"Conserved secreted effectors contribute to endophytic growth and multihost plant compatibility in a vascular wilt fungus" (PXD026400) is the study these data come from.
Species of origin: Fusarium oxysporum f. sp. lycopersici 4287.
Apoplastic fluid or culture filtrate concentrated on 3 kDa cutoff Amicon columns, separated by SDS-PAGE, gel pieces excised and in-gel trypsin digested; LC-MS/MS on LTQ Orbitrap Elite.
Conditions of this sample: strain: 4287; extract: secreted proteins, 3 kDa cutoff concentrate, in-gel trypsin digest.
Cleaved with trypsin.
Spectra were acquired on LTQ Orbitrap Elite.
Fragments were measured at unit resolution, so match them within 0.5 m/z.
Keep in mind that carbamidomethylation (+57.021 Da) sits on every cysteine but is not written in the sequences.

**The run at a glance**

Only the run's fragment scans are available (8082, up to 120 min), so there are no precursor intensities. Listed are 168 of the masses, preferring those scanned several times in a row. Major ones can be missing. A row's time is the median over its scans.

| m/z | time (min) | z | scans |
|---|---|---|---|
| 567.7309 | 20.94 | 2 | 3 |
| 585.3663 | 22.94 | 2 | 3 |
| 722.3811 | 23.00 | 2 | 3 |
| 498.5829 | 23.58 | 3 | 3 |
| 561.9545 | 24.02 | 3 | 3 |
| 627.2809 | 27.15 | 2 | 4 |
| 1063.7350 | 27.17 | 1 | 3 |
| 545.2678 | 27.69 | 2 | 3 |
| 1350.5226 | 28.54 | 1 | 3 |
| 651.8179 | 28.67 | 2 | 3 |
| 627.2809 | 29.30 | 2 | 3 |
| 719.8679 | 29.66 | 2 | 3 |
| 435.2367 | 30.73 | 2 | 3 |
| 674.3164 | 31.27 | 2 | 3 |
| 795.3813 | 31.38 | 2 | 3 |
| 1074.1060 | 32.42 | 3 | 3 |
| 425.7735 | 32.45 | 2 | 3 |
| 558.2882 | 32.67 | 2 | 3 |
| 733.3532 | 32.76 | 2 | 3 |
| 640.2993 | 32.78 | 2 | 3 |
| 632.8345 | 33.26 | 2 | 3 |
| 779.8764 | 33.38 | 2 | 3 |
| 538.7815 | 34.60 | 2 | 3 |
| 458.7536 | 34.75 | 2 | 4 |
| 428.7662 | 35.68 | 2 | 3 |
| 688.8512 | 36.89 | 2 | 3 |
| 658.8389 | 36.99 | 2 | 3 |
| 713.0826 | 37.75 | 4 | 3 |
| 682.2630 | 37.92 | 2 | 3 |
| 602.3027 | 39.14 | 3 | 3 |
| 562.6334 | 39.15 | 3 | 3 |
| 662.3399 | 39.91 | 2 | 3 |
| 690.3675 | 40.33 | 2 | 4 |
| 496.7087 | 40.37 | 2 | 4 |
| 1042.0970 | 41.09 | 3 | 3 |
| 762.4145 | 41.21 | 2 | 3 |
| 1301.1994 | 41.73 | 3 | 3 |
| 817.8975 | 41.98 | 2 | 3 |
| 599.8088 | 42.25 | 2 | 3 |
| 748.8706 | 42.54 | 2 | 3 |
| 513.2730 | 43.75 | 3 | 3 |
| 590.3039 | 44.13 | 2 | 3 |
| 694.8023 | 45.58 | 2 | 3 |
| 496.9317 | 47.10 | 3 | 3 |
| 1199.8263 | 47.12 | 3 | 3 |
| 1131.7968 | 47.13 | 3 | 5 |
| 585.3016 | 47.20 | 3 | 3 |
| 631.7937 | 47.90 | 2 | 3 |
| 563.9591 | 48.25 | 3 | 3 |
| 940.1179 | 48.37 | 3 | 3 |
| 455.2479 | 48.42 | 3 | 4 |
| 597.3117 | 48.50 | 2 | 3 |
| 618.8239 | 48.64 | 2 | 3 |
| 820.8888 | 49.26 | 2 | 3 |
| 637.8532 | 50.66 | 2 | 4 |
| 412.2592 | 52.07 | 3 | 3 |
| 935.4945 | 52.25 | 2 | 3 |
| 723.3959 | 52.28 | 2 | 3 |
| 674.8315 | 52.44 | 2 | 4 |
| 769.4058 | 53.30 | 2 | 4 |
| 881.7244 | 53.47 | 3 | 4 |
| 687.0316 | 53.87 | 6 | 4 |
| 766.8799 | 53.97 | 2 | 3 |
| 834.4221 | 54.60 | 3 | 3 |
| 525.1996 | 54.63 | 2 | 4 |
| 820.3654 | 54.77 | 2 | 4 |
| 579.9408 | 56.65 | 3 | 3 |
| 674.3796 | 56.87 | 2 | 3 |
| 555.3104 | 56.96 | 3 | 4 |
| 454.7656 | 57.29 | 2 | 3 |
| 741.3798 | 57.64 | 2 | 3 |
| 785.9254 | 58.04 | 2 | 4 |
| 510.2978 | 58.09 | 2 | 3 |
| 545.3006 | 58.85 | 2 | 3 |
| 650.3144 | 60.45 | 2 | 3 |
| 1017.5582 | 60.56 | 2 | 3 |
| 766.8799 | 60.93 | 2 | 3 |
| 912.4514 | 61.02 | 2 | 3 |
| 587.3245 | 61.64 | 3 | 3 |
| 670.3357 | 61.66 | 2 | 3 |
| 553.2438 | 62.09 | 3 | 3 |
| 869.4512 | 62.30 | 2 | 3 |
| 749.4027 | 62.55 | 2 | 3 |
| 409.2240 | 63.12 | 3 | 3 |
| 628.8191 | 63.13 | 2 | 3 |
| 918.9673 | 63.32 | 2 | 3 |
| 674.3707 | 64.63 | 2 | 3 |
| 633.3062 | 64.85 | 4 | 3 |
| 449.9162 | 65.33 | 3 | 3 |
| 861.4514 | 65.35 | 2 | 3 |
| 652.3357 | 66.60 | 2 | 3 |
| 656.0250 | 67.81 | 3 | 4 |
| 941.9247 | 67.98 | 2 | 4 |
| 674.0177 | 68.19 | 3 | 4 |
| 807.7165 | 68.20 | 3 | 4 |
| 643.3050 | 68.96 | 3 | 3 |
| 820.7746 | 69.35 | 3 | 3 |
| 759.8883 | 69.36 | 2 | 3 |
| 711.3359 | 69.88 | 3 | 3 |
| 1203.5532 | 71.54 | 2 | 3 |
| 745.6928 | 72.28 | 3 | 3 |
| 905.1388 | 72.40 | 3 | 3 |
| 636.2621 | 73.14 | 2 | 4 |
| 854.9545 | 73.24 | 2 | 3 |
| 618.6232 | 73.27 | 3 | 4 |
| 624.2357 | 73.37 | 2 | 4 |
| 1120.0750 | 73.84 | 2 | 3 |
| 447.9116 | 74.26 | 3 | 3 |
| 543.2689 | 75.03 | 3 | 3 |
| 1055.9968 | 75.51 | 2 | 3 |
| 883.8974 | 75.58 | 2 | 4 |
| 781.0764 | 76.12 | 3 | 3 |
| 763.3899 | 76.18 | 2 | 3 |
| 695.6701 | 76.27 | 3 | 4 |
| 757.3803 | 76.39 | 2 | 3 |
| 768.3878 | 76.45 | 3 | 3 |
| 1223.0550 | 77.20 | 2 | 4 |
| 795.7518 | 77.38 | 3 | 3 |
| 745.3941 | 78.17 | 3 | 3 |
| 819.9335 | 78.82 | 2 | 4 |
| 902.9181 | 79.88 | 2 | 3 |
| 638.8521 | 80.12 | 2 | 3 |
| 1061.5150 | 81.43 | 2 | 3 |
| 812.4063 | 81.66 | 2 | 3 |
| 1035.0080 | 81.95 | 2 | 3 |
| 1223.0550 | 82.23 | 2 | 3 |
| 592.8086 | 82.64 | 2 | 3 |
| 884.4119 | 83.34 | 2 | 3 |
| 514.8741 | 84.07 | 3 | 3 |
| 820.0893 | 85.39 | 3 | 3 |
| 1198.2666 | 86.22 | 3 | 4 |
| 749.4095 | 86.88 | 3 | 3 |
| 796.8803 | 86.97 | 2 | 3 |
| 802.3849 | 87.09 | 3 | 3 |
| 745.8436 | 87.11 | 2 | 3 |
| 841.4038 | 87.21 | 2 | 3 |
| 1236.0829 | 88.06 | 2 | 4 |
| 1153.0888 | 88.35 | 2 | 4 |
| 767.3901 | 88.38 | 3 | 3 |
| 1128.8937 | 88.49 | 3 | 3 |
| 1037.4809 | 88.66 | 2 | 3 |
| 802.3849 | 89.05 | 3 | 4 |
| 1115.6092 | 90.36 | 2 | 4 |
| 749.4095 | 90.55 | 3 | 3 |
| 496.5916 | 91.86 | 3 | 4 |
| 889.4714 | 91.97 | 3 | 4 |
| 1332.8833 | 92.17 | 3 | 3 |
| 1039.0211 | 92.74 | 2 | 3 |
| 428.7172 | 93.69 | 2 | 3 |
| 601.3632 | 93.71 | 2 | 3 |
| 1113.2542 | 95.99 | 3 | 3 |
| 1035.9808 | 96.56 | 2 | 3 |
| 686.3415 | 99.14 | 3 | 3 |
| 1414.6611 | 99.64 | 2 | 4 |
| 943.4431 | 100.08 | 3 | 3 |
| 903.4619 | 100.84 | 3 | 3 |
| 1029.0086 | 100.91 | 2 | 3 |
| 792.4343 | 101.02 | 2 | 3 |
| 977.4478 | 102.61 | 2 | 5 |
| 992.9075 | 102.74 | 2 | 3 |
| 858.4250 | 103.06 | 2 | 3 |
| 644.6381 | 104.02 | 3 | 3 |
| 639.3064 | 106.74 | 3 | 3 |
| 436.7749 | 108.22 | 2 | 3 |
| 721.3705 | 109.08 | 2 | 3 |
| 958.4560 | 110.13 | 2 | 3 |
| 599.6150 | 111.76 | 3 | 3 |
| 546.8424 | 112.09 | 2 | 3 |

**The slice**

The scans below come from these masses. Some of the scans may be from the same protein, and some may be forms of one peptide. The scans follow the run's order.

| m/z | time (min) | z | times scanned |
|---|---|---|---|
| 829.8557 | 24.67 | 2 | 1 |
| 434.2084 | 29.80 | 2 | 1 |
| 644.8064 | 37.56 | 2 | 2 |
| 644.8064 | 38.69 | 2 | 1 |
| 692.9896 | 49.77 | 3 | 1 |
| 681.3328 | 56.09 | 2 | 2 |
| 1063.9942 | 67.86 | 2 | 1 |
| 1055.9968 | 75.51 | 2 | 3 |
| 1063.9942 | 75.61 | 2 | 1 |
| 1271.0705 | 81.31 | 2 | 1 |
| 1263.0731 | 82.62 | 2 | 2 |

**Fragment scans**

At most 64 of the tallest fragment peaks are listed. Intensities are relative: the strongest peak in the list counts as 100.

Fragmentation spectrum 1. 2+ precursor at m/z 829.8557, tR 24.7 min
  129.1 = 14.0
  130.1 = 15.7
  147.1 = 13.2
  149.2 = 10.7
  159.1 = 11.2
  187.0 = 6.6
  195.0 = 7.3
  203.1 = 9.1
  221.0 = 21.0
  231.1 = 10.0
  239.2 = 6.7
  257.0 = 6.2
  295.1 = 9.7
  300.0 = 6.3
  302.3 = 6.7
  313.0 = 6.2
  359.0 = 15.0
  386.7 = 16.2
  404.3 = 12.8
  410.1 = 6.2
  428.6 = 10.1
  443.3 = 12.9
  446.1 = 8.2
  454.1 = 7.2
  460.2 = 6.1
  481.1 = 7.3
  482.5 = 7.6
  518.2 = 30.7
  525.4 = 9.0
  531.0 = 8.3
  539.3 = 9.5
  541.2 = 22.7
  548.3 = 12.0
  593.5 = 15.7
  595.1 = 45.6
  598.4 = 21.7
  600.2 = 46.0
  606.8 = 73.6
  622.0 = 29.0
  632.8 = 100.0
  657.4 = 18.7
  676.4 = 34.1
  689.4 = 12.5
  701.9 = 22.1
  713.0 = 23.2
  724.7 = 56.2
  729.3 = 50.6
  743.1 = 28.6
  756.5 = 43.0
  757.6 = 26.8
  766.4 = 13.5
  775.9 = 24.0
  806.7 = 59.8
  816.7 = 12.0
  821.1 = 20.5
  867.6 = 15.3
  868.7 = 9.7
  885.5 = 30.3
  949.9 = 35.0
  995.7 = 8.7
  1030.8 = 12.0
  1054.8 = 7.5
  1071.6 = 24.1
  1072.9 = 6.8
Leading candidate: GADDDNWEGTGHGTVK
Assignment confidence: near certain
Assigned peaks:
| m/z | ion |
|---|---|
| 129.1 | b2 |
| 130.1 | y1-NH3 |
| 147.1 | y1 |
| 159.1 | W immonium |
| 359.0 | b4 |
| 404.3 | y4 |
| 443.3 | y9++ |
| 541.2 | y5 |
| 593.5 | y11++ |
| 598.4 | y6 |
| 756.5 | y8 |
| 757.6 | y8 13C |
| 821.1 | p-H2O++ |
| 885.5 | y9 |
| 1071.6 | y10 |

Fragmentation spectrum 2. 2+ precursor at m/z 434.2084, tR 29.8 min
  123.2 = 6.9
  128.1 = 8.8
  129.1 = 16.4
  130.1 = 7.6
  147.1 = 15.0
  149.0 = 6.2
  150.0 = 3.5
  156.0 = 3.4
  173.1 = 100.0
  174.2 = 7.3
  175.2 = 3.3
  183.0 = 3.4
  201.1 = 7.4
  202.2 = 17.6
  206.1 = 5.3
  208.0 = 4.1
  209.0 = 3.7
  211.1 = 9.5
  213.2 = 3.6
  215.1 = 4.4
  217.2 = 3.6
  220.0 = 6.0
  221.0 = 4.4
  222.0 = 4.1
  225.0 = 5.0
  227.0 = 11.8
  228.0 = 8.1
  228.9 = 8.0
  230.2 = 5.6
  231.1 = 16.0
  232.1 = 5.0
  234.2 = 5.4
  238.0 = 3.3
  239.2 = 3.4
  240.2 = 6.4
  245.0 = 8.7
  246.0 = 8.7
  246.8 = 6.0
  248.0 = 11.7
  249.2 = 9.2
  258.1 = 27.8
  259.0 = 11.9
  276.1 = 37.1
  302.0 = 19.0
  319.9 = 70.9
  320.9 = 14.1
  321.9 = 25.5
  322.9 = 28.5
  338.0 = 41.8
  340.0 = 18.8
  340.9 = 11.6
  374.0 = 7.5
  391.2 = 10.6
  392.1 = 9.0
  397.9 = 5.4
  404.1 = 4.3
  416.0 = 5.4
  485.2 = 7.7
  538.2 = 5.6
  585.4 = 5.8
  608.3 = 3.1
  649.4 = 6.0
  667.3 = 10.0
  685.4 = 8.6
Leading candidate: SIEFDEK
Assignment confidence: likely
Assigned peaks:
| m/z | ion |
|---|---|
| 129.1 | y1-H2O |
| 147.1 | y1 |
| 173.1 | a2 |
| 183.0 | b2-H2O |
| 201.1 | b2 |
| 258.1 | y2-H2O |
| 276.1 | y2 |
| 302.0 | a3 |
| 391.2 | y3 |
| 538.2 | y4 |
| 667.3 | y5 |

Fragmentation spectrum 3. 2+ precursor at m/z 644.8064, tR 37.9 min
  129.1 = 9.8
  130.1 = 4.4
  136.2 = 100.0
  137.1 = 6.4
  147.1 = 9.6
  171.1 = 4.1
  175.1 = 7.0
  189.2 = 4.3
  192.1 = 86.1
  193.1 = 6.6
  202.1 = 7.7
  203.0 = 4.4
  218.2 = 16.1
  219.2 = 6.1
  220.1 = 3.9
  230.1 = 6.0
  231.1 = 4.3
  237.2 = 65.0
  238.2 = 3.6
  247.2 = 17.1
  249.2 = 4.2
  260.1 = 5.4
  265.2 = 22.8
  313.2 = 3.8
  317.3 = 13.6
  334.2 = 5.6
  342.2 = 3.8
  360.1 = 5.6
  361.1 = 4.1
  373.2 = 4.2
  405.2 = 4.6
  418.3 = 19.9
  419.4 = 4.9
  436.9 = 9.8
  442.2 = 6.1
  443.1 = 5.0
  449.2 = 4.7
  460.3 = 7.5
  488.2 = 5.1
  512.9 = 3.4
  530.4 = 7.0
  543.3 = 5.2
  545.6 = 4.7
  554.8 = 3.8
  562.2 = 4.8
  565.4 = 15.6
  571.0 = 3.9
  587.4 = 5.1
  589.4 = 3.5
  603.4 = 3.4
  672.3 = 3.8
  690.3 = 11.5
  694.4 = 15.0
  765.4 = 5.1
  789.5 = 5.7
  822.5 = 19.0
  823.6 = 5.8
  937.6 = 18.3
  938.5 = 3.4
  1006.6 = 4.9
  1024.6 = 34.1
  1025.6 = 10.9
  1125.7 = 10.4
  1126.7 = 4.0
Leading candidate: YTSDGAEFTVAK
Assignment confidence: near certain
Assigned peaks:
| m/z | ion |
|---|---|
| 129.1 | y1-H2O |
| 147.1 | y1 |
| 218.2 | y2 |
| 237.2 | a2 |
| 247.2 | b2-H2O |
| 265.2 | b2 |
| 317.3 | y3 |
| 334.2 | b3-H2O |
| 418.3 | y4 |
| 419.4 | y4 13C |
| 449.2 | b4-H2O |
| 512.9 | y10++ |
| 565.4 | y5 |
| 694.4 | y6 |
| 765.4 | y7 |
| 822.5 | y8 |
| 823.6 | y8 13C |
| 937.6 | y9 |
| 938.5 | y9 13C |
| 1006.6 | y10-H2O |
| 1024.6 | y10 |
| 1025.6 | y10 13C |
| 1125.7 | y11 |
| 1126.7 | y11 13C |

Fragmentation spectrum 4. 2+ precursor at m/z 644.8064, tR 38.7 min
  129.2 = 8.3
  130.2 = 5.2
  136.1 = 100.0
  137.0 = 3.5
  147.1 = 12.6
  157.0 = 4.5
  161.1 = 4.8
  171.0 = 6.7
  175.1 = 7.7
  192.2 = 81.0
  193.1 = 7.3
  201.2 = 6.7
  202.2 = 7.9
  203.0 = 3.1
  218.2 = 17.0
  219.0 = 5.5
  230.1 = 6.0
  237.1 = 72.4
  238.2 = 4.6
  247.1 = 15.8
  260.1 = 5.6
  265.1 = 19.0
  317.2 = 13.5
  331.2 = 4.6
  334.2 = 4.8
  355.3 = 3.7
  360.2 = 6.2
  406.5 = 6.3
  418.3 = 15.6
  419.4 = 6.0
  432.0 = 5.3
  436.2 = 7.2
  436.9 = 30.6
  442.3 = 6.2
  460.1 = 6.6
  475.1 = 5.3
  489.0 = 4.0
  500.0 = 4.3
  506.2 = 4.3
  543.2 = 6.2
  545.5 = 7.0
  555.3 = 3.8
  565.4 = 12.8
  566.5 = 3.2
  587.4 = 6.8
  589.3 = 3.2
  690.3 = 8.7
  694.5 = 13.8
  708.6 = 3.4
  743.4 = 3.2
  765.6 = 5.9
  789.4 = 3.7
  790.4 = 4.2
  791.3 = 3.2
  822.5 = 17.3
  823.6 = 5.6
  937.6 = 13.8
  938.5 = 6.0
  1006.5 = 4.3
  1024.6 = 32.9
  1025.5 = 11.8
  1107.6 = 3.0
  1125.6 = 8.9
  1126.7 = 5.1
Same precursor as scan 3. Shared peaks include scan 3's y4, y5, y6, y7, y8, y9, y10 and y11.
Leading candidate: YTSDGAEFTVAK
Assignment confidence: near certain
Assigned peaks:
| m/z | ion |
|---|---|
| 129.2 | y1-H2O |
| 147.1 | y1 |
| 201.2 | y2-NH3 |
| 218.2 | y2 |
| 237.1 | a2 |
| 247.1 | b2-H2O |
| 265.1 | b2 |
| 317.2 | y3 |
| 334.2 | b3-H2O |
| 418.3 | y4 |
| 419.4 | y4 13C |
| 506.2 | b5-H2O |
| 565.4 | y5 |
| 566.5 | y5 13C |
| 694.5 | y6 |
| 765.6 | y7 |
| 822.5 | y8 |
| 823.6 | y8 13C |
| 937.6 | y9 |
| 938.5 | y9 13C |
| 1006.5 | y10-H2O |
| 1024.6 | y10 |
| 1025.5 | y10 13C |
| 1107.6 | y11-H2O |
| 1125.6 | y11 |
| 1126.7 | y11 13C |

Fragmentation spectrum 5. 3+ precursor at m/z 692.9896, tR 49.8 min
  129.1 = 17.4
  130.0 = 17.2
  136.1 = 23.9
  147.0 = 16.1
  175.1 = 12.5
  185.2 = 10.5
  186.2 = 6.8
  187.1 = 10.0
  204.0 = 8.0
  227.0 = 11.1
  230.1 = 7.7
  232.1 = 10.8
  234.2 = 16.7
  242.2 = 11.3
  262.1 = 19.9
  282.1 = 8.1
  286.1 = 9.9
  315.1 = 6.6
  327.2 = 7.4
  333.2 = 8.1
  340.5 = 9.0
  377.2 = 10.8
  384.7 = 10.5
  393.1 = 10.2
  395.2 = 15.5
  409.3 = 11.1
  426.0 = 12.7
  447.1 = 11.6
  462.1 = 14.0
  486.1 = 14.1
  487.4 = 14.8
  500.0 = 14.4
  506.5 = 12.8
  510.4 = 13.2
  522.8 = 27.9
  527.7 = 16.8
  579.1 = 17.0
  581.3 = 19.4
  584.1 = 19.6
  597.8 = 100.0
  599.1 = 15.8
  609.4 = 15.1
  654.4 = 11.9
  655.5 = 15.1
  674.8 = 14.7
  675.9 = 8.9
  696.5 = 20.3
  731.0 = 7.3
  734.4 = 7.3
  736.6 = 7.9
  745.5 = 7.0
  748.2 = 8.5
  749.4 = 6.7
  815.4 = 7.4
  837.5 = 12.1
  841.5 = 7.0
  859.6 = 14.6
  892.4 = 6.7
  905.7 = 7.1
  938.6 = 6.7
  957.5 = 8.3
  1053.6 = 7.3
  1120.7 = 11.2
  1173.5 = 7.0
Leading candidate: TCDPNKGLASSSYSVDFTK
Assignment confidence: near certain
Assigned peaks:
| m/z | ion |
|---|---|
| 129.1 | y1-H2O |
| 136.1 | Y immonium |
| 147.0 | y1 |
| 234.2 | a2 |
| 262.1 | b2 |
| 377.2 | b3 |
| 395.2 | y3 |
| 510.4 | y4 |
| 522.8 | b10++ |
| 609.4 | y5 |
| 696.5 | y6 |
| 736.6 | y14-H2O++ |
| 841.5 | y7-H2O |
| 859.6 | y7 |
| 957.5 | b9 |
| 1120.7 | y10 |
| 1173.5 | y11-H2O |

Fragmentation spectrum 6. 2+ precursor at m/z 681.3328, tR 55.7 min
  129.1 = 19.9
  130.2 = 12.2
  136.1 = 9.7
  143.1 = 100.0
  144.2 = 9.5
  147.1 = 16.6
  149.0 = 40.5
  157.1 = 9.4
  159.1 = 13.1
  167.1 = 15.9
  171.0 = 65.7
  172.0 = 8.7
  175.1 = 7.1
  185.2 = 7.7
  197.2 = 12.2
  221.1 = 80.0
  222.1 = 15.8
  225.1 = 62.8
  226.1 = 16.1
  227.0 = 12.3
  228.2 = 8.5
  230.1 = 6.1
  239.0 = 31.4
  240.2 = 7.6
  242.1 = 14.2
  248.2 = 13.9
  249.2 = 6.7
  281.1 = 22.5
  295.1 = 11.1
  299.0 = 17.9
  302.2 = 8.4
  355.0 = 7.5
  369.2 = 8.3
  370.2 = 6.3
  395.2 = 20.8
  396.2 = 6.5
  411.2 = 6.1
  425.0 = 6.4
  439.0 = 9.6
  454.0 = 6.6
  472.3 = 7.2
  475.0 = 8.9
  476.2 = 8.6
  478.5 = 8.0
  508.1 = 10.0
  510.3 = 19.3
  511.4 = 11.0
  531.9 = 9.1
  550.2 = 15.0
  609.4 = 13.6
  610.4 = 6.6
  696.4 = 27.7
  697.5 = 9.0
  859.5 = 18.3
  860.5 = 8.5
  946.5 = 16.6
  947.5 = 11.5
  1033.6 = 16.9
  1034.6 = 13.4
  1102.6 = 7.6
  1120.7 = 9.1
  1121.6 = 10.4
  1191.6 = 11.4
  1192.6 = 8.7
Against scan 5, this peptide measures about 715.30 Da lighter. Recurring here: that scan's y1, y3, y4, y5, y6, y7 and y10. Moved by the same mass: that scan's b9 to 242.1 (b3 here).
Leading candidate: GLASSSYSVDFTK
Assignment confidence: near certain
Assigned peaks:
| m/z | ion |
|---|---|
| 129.1 | y1-H2O |
| 136.1 | Y immonium |
| 143.1 | a2 |
| 147.1 | y1 |
| 171.0 | b2 |
| 230.1 | y2-H2O |
| 242.1 | b3 |
| 248.2 | y2 |
| 395.2 | y3 |
| 396.2 | y3 13C |
| 510.3 | y4 |
| 609.4 | y5 |
| 610.4 | y5 13C |
| 696.4 | y6 |
| 697.5 | y6 13C |
| 859.5 | y7 |
| 860.5 | y7 13C |
| 946.5 | y8 |
| 947.5 | y8 13C |
| 1033.6 | y9 |
| 1034.6 | y9 13C |
| 1102.6 | y10-H2O |
| 1120.7 | y10 |
| 1191.6 | y11 |
| 1192.6 | y11 13C |

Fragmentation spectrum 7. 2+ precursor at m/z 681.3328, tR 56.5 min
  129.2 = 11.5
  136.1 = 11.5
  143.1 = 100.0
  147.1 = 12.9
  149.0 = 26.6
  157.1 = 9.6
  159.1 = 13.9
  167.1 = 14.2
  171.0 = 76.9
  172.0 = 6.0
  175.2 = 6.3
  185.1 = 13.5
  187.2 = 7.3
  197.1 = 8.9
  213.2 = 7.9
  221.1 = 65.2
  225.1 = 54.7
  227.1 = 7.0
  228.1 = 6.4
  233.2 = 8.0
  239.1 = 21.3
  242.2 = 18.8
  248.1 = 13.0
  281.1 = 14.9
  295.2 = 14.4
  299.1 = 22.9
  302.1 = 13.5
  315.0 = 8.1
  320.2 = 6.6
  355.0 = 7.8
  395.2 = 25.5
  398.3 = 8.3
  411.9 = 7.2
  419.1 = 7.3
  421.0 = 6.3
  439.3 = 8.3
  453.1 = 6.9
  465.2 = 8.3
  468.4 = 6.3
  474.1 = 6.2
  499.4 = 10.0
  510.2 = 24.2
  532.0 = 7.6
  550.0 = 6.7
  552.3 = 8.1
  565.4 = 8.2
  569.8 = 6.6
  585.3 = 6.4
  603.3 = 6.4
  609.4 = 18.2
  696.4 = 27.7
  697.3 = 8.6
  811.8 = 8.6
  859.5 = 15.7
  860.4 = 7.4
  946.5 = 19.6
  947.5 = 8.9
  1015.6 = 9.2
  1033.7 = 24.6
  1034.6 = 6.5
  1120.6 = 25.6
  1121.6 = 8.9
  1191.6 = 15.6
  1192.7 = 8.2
Same precursor as scan 6. Recurring here: that scan's y4, y5, y6, y7, y8, y9, y10 and y11.
Leading candidate: GLASSSYSVDFTK
Assignment confidence: near certain
Assigned peaks:
| m/z | ion |
|---|---|
| 129.2 | y1-H2O |
| 136.1 | Y immonium |
| 143.1 | a2 |
| 147.1 | y1 |
| 171.0 | b2 |
| 242.2 | b3 |
| 248.1 | y2 |
| 395.2 | y3 |
| 398.3 | b5-H2O |
| 474.1 | y8++ |
| 510.2 | y4 |
| 609.4 | y5 |
| 696.4 | y6 |
| 697.3 | y6 13C |
| 859.5 | y7 |
| 860.4 | y7 13C |
| 946.5 | y8 |
| 947.5 | y8 13C |
| 1015.6 | y9-H2O |
| 1033.7 | y9 |
| 1034.6 | y9 13C |
| 1120.6 | y10 |
| 1121.6 | y10 13C |
| 1191.6 | y11 |
| 1192.7 | y11 13C |

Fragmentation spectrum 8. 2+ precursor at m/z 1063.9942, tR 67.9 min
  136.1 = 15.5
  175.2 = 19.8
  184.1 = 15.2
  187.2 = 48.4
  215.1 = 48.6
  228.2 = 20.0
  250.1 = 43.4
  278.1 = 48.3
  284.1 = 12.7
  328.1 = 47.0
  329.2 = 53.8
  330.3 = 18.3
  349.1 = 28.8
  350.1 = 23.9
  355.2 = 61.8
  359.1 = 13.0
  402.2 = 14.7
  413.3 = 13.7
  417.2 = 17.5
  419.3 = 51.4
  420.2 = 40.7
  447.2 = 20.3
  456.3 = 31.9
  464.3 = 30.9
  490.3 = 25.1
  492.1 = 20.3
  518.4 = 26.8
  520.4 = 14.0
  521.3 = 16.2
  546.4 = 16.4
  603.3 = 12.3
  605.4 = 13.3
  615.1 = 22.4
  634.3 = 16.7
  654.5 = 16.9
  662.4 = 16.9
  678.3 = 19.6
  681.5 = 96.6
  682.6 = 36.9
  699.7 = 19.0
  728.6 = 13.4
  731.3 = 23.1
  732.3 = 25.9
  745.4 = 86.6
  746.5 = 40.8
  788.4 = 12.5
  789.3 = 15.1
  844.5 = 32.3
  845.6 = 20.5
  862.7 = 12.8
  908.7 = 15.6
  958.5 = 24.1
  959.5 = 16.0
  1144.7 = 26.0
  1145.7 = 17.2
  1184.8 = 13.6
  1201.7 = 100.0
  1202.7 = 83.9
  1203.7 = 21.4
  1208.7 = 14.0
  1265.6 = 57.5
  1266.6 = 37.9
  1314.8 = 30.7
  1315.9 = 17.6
Leading candidate: TLNYADALGGENYPQTPM(+15.99)R
Assignment confidence: near certain
Assigned peaks:
| m/z | ion |
|---|---|
| 136.1 | Y immonium |
| 175.2 | y1 |
| 187.2 | a2 |
| 215.1 | b2 |
| 329.2 | b3 |
| 402.2 | y3-NH3 |
| 419.3 | y3 |
| 464.3 | a4 |
| 520.4 | y4 |
| 546.4 | b5-NH3 |
| 678.3 | b6 |
| 731.3 | b7-H2O |
| 732.3 | b7-NH3 |
| 745.4 | y6 |
| 746.5 | y6 13C |
| 844.5 | b8-H2O |
| 845.6 | b8-H2O 13C |
| 958.5 | b10-H2O |
| 1208.7 | y10 |
| 1265.6 | y11 |
| 1266.6 | y11 13C |

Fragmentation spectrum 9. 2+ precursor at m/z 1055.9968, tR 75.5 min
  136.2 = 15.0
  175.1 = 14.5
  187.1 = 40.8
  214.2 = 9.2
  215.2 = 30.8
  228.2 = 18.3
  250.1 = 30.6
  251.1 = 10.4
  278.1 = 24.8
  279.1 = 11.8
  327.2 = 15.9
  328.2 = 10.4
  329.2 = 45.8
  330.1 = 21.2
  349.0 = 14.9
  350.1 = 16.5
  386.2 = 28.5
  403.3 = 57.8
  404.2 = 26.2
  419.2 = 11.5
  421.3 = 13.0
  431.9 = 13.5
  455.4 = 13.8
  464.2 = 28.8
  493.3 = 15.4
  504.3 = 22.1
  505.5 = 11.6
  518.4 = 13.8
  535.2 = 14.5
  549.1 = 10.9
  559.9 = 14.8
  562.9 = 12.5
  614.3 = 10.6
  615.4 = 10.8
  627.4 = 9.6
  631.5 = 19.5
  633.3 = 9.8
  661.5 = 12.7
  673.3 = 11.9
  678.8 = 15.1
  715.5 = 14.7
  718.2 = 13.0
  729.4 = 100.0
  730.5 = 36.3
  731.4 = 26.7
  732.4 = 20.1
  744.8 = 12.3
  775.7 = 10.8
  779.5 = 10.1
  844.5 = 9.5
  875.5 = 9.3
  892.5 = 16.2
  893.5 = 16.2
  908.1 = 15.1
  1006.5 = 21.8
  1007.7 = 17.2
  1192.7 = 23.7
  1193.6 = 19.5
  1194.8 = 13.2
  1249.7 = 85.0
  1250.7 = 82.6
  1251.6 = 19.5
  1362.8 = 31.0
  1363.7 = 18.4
Relative to scan 8, this peptide measures about 15.99 Da lighter. Recurring here: that scan's b2, b3 and y1. Shifted by that mass: scan 8's y3 to 403.3, y4 to 504.3, y6 to 729.4, y10 to 1192.7, y11 to 1249.7.
Leading candidate: TLNYADALGGENYPQTPMR
Assignment confidence: near certain
Assigned peaks:
| m/z | ion |
|---|---|
| 136.2 | Y immonium |
| 175.1 | y1 |
| 187.1 | a2 |
| 215.2 | b2 |
| 329.2 | b3 |
| 386.2 | y3-NH3 |
| 403.3 | y3 |
| 464.2 | a4 |
| 504.3 | y4 |
| 729.4 | y6 |
| 730.5 | y6 13C |
| 844.5 | b8-H2O |
| 875.5 | y7-NH3 |
| 892.5 | y7 |
| 1006.5 | y8 |
| 1007.7 | y8 13C |
| 1192.7 | y10 |
| 1193.6 | y10 13C |
| 1249.7 | y11 |
| 1250.7 | y11 13C |
| 1362.8 | y12 |
| 1363.7 | y12 13C |

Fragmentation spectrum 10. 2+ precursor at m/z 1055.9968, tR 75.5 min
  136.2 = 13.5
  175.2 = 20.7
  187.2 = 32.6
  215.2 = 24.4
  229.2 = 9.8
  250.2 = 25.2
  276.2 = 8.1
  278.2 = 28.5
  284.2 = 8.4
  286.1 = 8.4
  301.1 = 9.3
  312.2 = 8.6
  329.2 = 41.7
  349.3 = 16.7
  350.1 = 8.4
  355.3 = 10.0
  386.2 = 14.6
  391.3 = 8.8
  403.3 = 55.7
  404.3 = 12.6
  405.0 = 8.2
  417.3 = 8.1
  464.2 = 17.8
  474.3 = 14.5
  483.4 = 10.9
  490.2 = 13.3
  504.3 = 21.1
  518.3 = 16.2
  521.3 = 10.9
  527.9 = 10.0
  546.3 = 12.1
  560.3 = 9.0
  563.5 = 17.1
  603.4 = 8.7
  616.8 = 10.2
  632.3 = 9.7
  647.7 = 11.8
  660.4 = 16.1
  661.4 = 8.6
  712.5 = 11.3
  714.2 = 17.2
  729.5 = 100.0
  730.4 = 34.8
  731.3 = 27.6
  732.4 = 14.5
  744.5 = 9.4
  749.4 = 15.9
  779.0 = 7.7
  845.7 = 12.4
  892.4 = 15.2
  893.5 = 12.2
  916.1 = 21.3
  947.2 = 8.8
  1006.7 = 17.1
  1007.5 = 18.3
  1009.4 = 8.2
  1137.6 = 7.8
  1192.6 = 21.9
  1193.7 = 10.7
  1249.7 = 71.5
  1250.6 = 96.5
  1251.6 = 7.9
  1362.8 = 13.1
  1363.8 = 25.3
Same precursor as scan 9 and at about the same time. Shared peaks include scan 9's y3, y4, y6, y7, y8, y10, y11 and y12.
Leading candidate: TLNYADALGGENYPQTPMR
Assignment confidence: near certain
Assigned peaks:
| m/z | ion |
|---|---|
| 136.2 | Y immonium |
| 175.2 | y1 |
| 187.2 | a2 |
| 215.2 | b2 |
| 312.2 | b3-NH3 |
| 329.2 | b3 |
| 403.3 | y3 |
| 404.3 | y3 13C |
| 474.3 | b4-H2O |
| 504.3 | y4 |
| 546.3 | b5-NH3 |
| 563.5 | b5 |
| 632.3 | y5 |
| 660.4 | b6-H2O |
| 729.5 | y6 |
| 730.4 | y6 13C |
| 749.4 | b7 |
| 892.4 | y7 |
| 1006.7 | y8 |
| 1192.6 | y10 |
| 1193.7 | y10 13C |
| 1249.7 | y11 |
| 1362.8 | y12 |

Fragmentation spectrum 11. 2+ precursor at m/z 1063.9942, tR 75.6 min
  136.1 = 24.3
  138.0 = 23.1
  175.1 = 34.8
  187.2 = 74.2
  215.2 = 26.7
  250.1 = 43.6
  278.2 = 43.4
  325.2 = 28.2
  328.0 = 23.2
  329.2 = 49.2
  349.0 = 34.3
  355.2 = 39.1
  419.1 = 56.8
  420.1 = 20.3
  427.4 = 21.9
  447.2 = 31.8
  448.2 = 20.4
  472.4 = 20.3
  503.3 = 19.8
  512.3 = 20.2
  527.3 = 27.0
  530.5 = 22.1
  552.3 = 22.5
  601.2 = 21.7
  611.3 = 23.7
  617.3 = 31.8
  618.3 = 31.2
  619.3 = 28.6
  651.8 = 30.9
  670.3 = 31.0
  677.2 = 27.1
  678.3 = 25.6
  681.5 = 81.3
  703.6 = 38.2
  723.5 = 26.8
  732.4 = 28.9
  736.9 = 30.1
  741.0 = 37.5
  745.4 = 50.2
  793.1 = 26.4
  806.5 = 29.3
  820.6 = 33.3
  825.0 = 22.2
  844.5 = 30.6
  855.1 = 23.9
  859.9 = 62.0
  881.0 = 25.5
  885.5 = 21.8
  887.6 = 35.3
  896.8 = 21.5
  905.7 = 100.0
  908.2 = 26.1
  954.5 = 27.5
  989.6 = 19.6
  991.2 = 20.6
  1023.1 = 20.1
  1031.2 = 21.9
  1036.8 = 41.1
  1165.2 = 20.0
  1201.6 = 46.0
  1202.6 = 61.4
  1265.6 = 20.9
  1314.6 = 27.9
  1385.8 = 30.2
Same precursor as scan 8, but 8 min later. The peaks in common include scan 8's b2, b3, y1, y3, y6 and y11.
Leading candidate: TLNYADALGGENYPQTPM(+15.99)R
Assignment confidence: very likely
Assigned peaks:
| m/z | ion |
|---|---|
| 136.1 | Y immonium |
| 175.1 | y1 |
| 187.2 | a2 |
| 215.2 | b2 |
| 329.2 | b3 |
| 419.1 | y3 |
| 420.1 | y3 13C |
| 732.4 | b7-NH3 |
| 745.4 | y6 |
| 844.5 | b8-H2O |
| 908.2 | y7 |
| 1201.6 | b12-H2O |
| 1265.6 | y11 |

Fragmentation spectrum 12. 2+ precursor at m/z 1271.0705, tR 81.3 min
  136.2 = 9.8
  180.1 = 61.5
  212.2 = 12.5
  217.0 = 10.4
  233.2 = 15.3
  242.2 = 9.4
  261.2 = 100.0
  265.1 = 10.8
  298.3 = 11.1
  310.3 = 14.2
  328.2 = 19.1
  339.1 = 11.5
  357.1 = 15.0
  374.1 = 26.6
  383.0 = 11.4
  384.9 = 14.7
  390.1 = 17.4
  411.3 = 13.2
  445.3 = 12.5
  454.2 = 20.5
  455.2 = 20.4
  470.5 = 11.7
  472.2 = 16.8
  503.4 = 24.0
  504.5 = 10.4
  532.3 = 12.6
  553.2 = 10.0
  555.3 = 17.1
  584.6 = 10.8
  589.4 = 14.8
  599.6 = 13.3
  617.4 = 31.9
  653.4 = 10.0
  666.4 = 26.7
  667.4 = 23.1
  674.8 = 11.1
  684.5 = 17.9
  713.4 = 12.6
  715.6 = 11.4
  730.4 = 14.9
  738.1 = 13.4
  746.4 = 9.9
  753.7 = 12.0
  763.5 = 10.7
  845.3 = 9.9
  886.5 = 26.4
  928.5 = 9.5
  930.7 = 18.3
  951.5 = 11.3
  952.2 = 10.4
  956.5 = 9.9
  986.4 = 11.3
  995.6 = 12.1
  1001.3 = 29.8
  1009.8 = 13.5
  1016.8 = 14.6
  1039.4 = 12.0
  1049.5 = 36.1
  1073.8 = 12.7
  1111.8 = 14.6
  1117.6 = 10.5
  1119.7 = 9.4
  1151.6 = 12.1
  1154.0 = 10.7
Leading candidate: IM(+15.99)IENLNPAESYTYSDETGSYK
Assignment confidence: near certain
Assigned peaks:
| m/z | ion |
|---|---|
| 136.2 | Y immonium |
| 233.2 | a2 |
| 261.2 | b2 |
| 310.3 | y2 |
| 374.1 | b3 |
| 454.2 | y4 |
| 503.4 | b4 |
| 504.5 | b4 13C |
| 555.3 | y5 |
| 589.4 | a5 |
| 617.4 | b5 |
| 666.4 | y6-H2O |
| 684.5 | y6 |
| 713.4 | b6-NH3 |
| 730.4 | b6 |
| 886.5 | y8 |
| 995.6 | b9-NH3 |
| 1049.5 | y9 |

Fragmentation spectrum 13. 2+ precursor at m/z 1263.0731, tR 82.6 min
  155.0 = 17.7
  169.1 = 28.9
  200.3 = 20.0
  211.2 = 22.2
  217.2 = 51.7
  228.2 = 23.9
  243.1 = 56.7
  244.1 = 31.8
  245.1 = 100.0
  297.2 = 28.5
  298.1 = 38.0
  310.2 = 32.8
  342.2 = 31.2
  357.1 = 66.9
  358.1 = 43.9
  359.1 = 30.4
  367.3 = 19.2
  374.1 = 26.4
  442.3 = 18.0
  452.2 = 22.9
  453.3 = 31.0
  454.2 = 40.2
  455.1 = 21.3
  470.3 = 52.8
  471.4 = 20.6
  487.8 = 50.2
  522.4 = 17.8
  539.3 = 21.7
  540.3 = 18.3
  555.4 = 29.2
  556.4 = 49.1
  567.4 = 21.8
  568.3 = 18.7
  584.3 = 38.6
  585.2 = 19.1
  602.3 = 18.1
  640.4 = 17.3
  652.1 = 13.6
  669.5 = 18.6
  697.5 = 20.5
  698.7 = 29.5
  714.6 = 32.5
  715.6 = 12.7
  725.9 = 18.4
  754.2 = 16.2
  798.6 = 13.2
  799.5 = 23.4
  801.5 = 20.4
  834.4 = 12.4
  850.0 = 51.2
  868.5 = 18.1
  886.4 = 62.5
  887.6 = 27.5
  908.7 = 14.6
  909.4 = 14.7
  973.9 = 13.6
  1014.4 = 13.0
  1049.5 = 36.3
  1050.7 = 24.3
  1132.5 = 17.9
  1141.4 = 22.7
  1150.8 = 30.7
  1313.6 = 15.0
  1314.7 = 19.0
Against scan 12, the neutral mass is about 15.99 Da lighter. Shared peaks include that scan's y2, y4, y5, y8 and y9. Shifted by that mass: that scan's b2 to 245.1, b6 to 714.6.
Leading candidate: IMIENLNPAESYTYSDETGSYK
Assignment confidence: near certain
Assigned peaks:
| m/z | ion |
|---|---|
| 217.2 | a2 |
| 245.1 | b2 |
| 310.2 | y2 |
| 454.2 | y4 |
| 555.4 | y5 |
| 584.3 | b5-NH3 |
| 585.2 | b5-NH3 13C |
| 697.5 | b6-NH3 |
| 714.6 | b6 |
| 715.6 | b6 13C |
| 799.5 | y7 |
| 868.5 | y8-H2O |
| 886.4 | y8 |
| 1049.5 | y9 |
| 1150.8 | y10 |
| 1313.6 | y11 |

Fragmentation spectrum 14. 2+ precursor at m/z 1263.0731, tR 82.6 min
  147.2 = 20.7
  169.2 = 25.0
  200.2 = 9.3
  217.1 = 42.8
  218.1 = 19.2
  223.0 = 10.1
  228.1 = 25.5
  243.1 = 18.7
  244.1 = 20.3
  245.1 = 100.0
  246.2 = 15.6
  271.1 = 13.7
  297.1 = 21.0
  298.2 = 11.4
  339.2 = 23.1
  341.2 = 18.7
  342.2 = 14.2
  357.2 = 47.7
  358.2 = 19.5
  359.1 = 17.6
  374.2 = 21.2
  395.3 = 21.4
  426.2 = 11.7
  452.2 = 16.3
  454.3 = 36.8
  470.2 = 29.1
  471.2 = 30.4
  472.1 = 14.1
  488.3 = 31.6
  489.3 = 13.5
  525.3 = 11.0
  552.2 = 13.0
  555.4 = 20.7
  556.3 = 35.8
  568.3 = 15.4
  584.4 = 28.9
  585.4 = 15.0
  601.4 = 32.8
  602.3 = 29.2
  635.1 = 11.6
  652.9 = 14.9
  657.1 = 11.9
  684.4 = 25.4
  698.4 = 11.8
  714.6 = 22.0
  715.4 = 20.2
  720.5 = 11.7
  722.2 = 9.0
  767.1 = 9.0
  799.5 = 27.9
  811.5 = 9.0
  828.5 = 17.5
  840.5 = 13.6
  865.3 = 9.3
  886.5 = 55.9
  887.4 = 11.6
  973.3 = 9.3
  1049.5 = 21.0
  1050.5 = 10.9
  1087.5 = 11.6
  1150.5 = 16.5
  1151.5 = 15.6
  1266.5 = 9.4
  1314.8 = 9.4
Same precursor as scan 13 and at about the same time. The peaks in common include scan 13's b2, b6, y4, y5, y7, y8, y9 and y10.
Leading candidate: IMIENLNPAESYTYSDETGSYK
Assignment confidence: near certain
Assigned peaks:
| m/z | ion |
|---|---|
| 147.2 | y1 |
| 217.1 | a2 |
| 245.1 | b2 |
| 454.3 | y4 |
| 555.4 | y5 |
| 584.4 | b5-NH3 |
| 601.4 | b5 |
| 684.4 | y6 |
| 714.6 | b6 |
| 799.5 | y7 |
| 811.5 | b7-NH3 |
| 828.5 | b7 |
| 886.5 | y8 |
| 887.4 | y8 13C |
| 1049.5 | y9 |
| 1050.5 | y9 13C |
| 1150.5 | y10 |

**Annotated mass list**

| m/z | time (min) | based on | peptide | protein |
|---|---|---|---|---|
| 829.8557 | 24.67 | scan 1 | GADDDNWEGTGHGTVK | Crh-like protein (A0A0J9VMF0) |
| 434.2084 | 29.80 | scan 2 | SIEFDEK (uncertain) | Crh-like protein (A0A0J9VMF0), if the peptide is right |
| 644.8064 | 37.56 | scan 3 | YTSDGAEFTVAK | Crh-like protein (A0A0J9VMF0) |
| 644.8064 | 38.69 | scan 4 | YTSDGAEFTVAK | Crh-like protein (A0A0J9VMF0) |
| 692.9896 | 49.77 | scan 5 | TCDPNKGLASSSYSVDFTK | Crh-like protein (A0A0J9VMF0) |
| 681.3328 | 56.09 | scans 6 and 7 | GLASSSYSVDFTK | Crh-like protein (A0A0J9VMF0) |
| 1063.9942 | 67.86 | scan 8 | TLNYADALGGENYPQTPM(+15.99)R | Crh-like protein (A0A0J9VMF0) |
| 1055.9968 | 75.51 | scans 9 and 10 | TLNYADALGGENYPQTPMR | Crh-like protein (A0A0J9VMF0) |
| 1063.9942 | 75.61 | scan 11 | TLNYADALGGENYPQTPM(+15.99)R | Crh-like protein (A0A0J9VMF0) |
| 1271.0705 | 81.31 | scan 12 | IM(+15.99)IENLNPAESYTYSDETGSYK | Crh-like protein (A0A0J9VMF0) |
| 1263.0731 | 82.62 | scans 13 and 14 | IMIENLNPAESYTYSDETGSYK | Crh-like protein (A0A0J9VMF0) |

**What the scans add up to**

- Scans 1, 3, 4, 5, 6, 7, 8, 9, 10, 11, 12, 13 and 14: 6 peptides of Crh-like protein (FOXG_11947, A0A0J9VMF0). These scans cover residues 32-78, 185-203 and 242-263 of its 388 residues. Scan 2 may belong here too.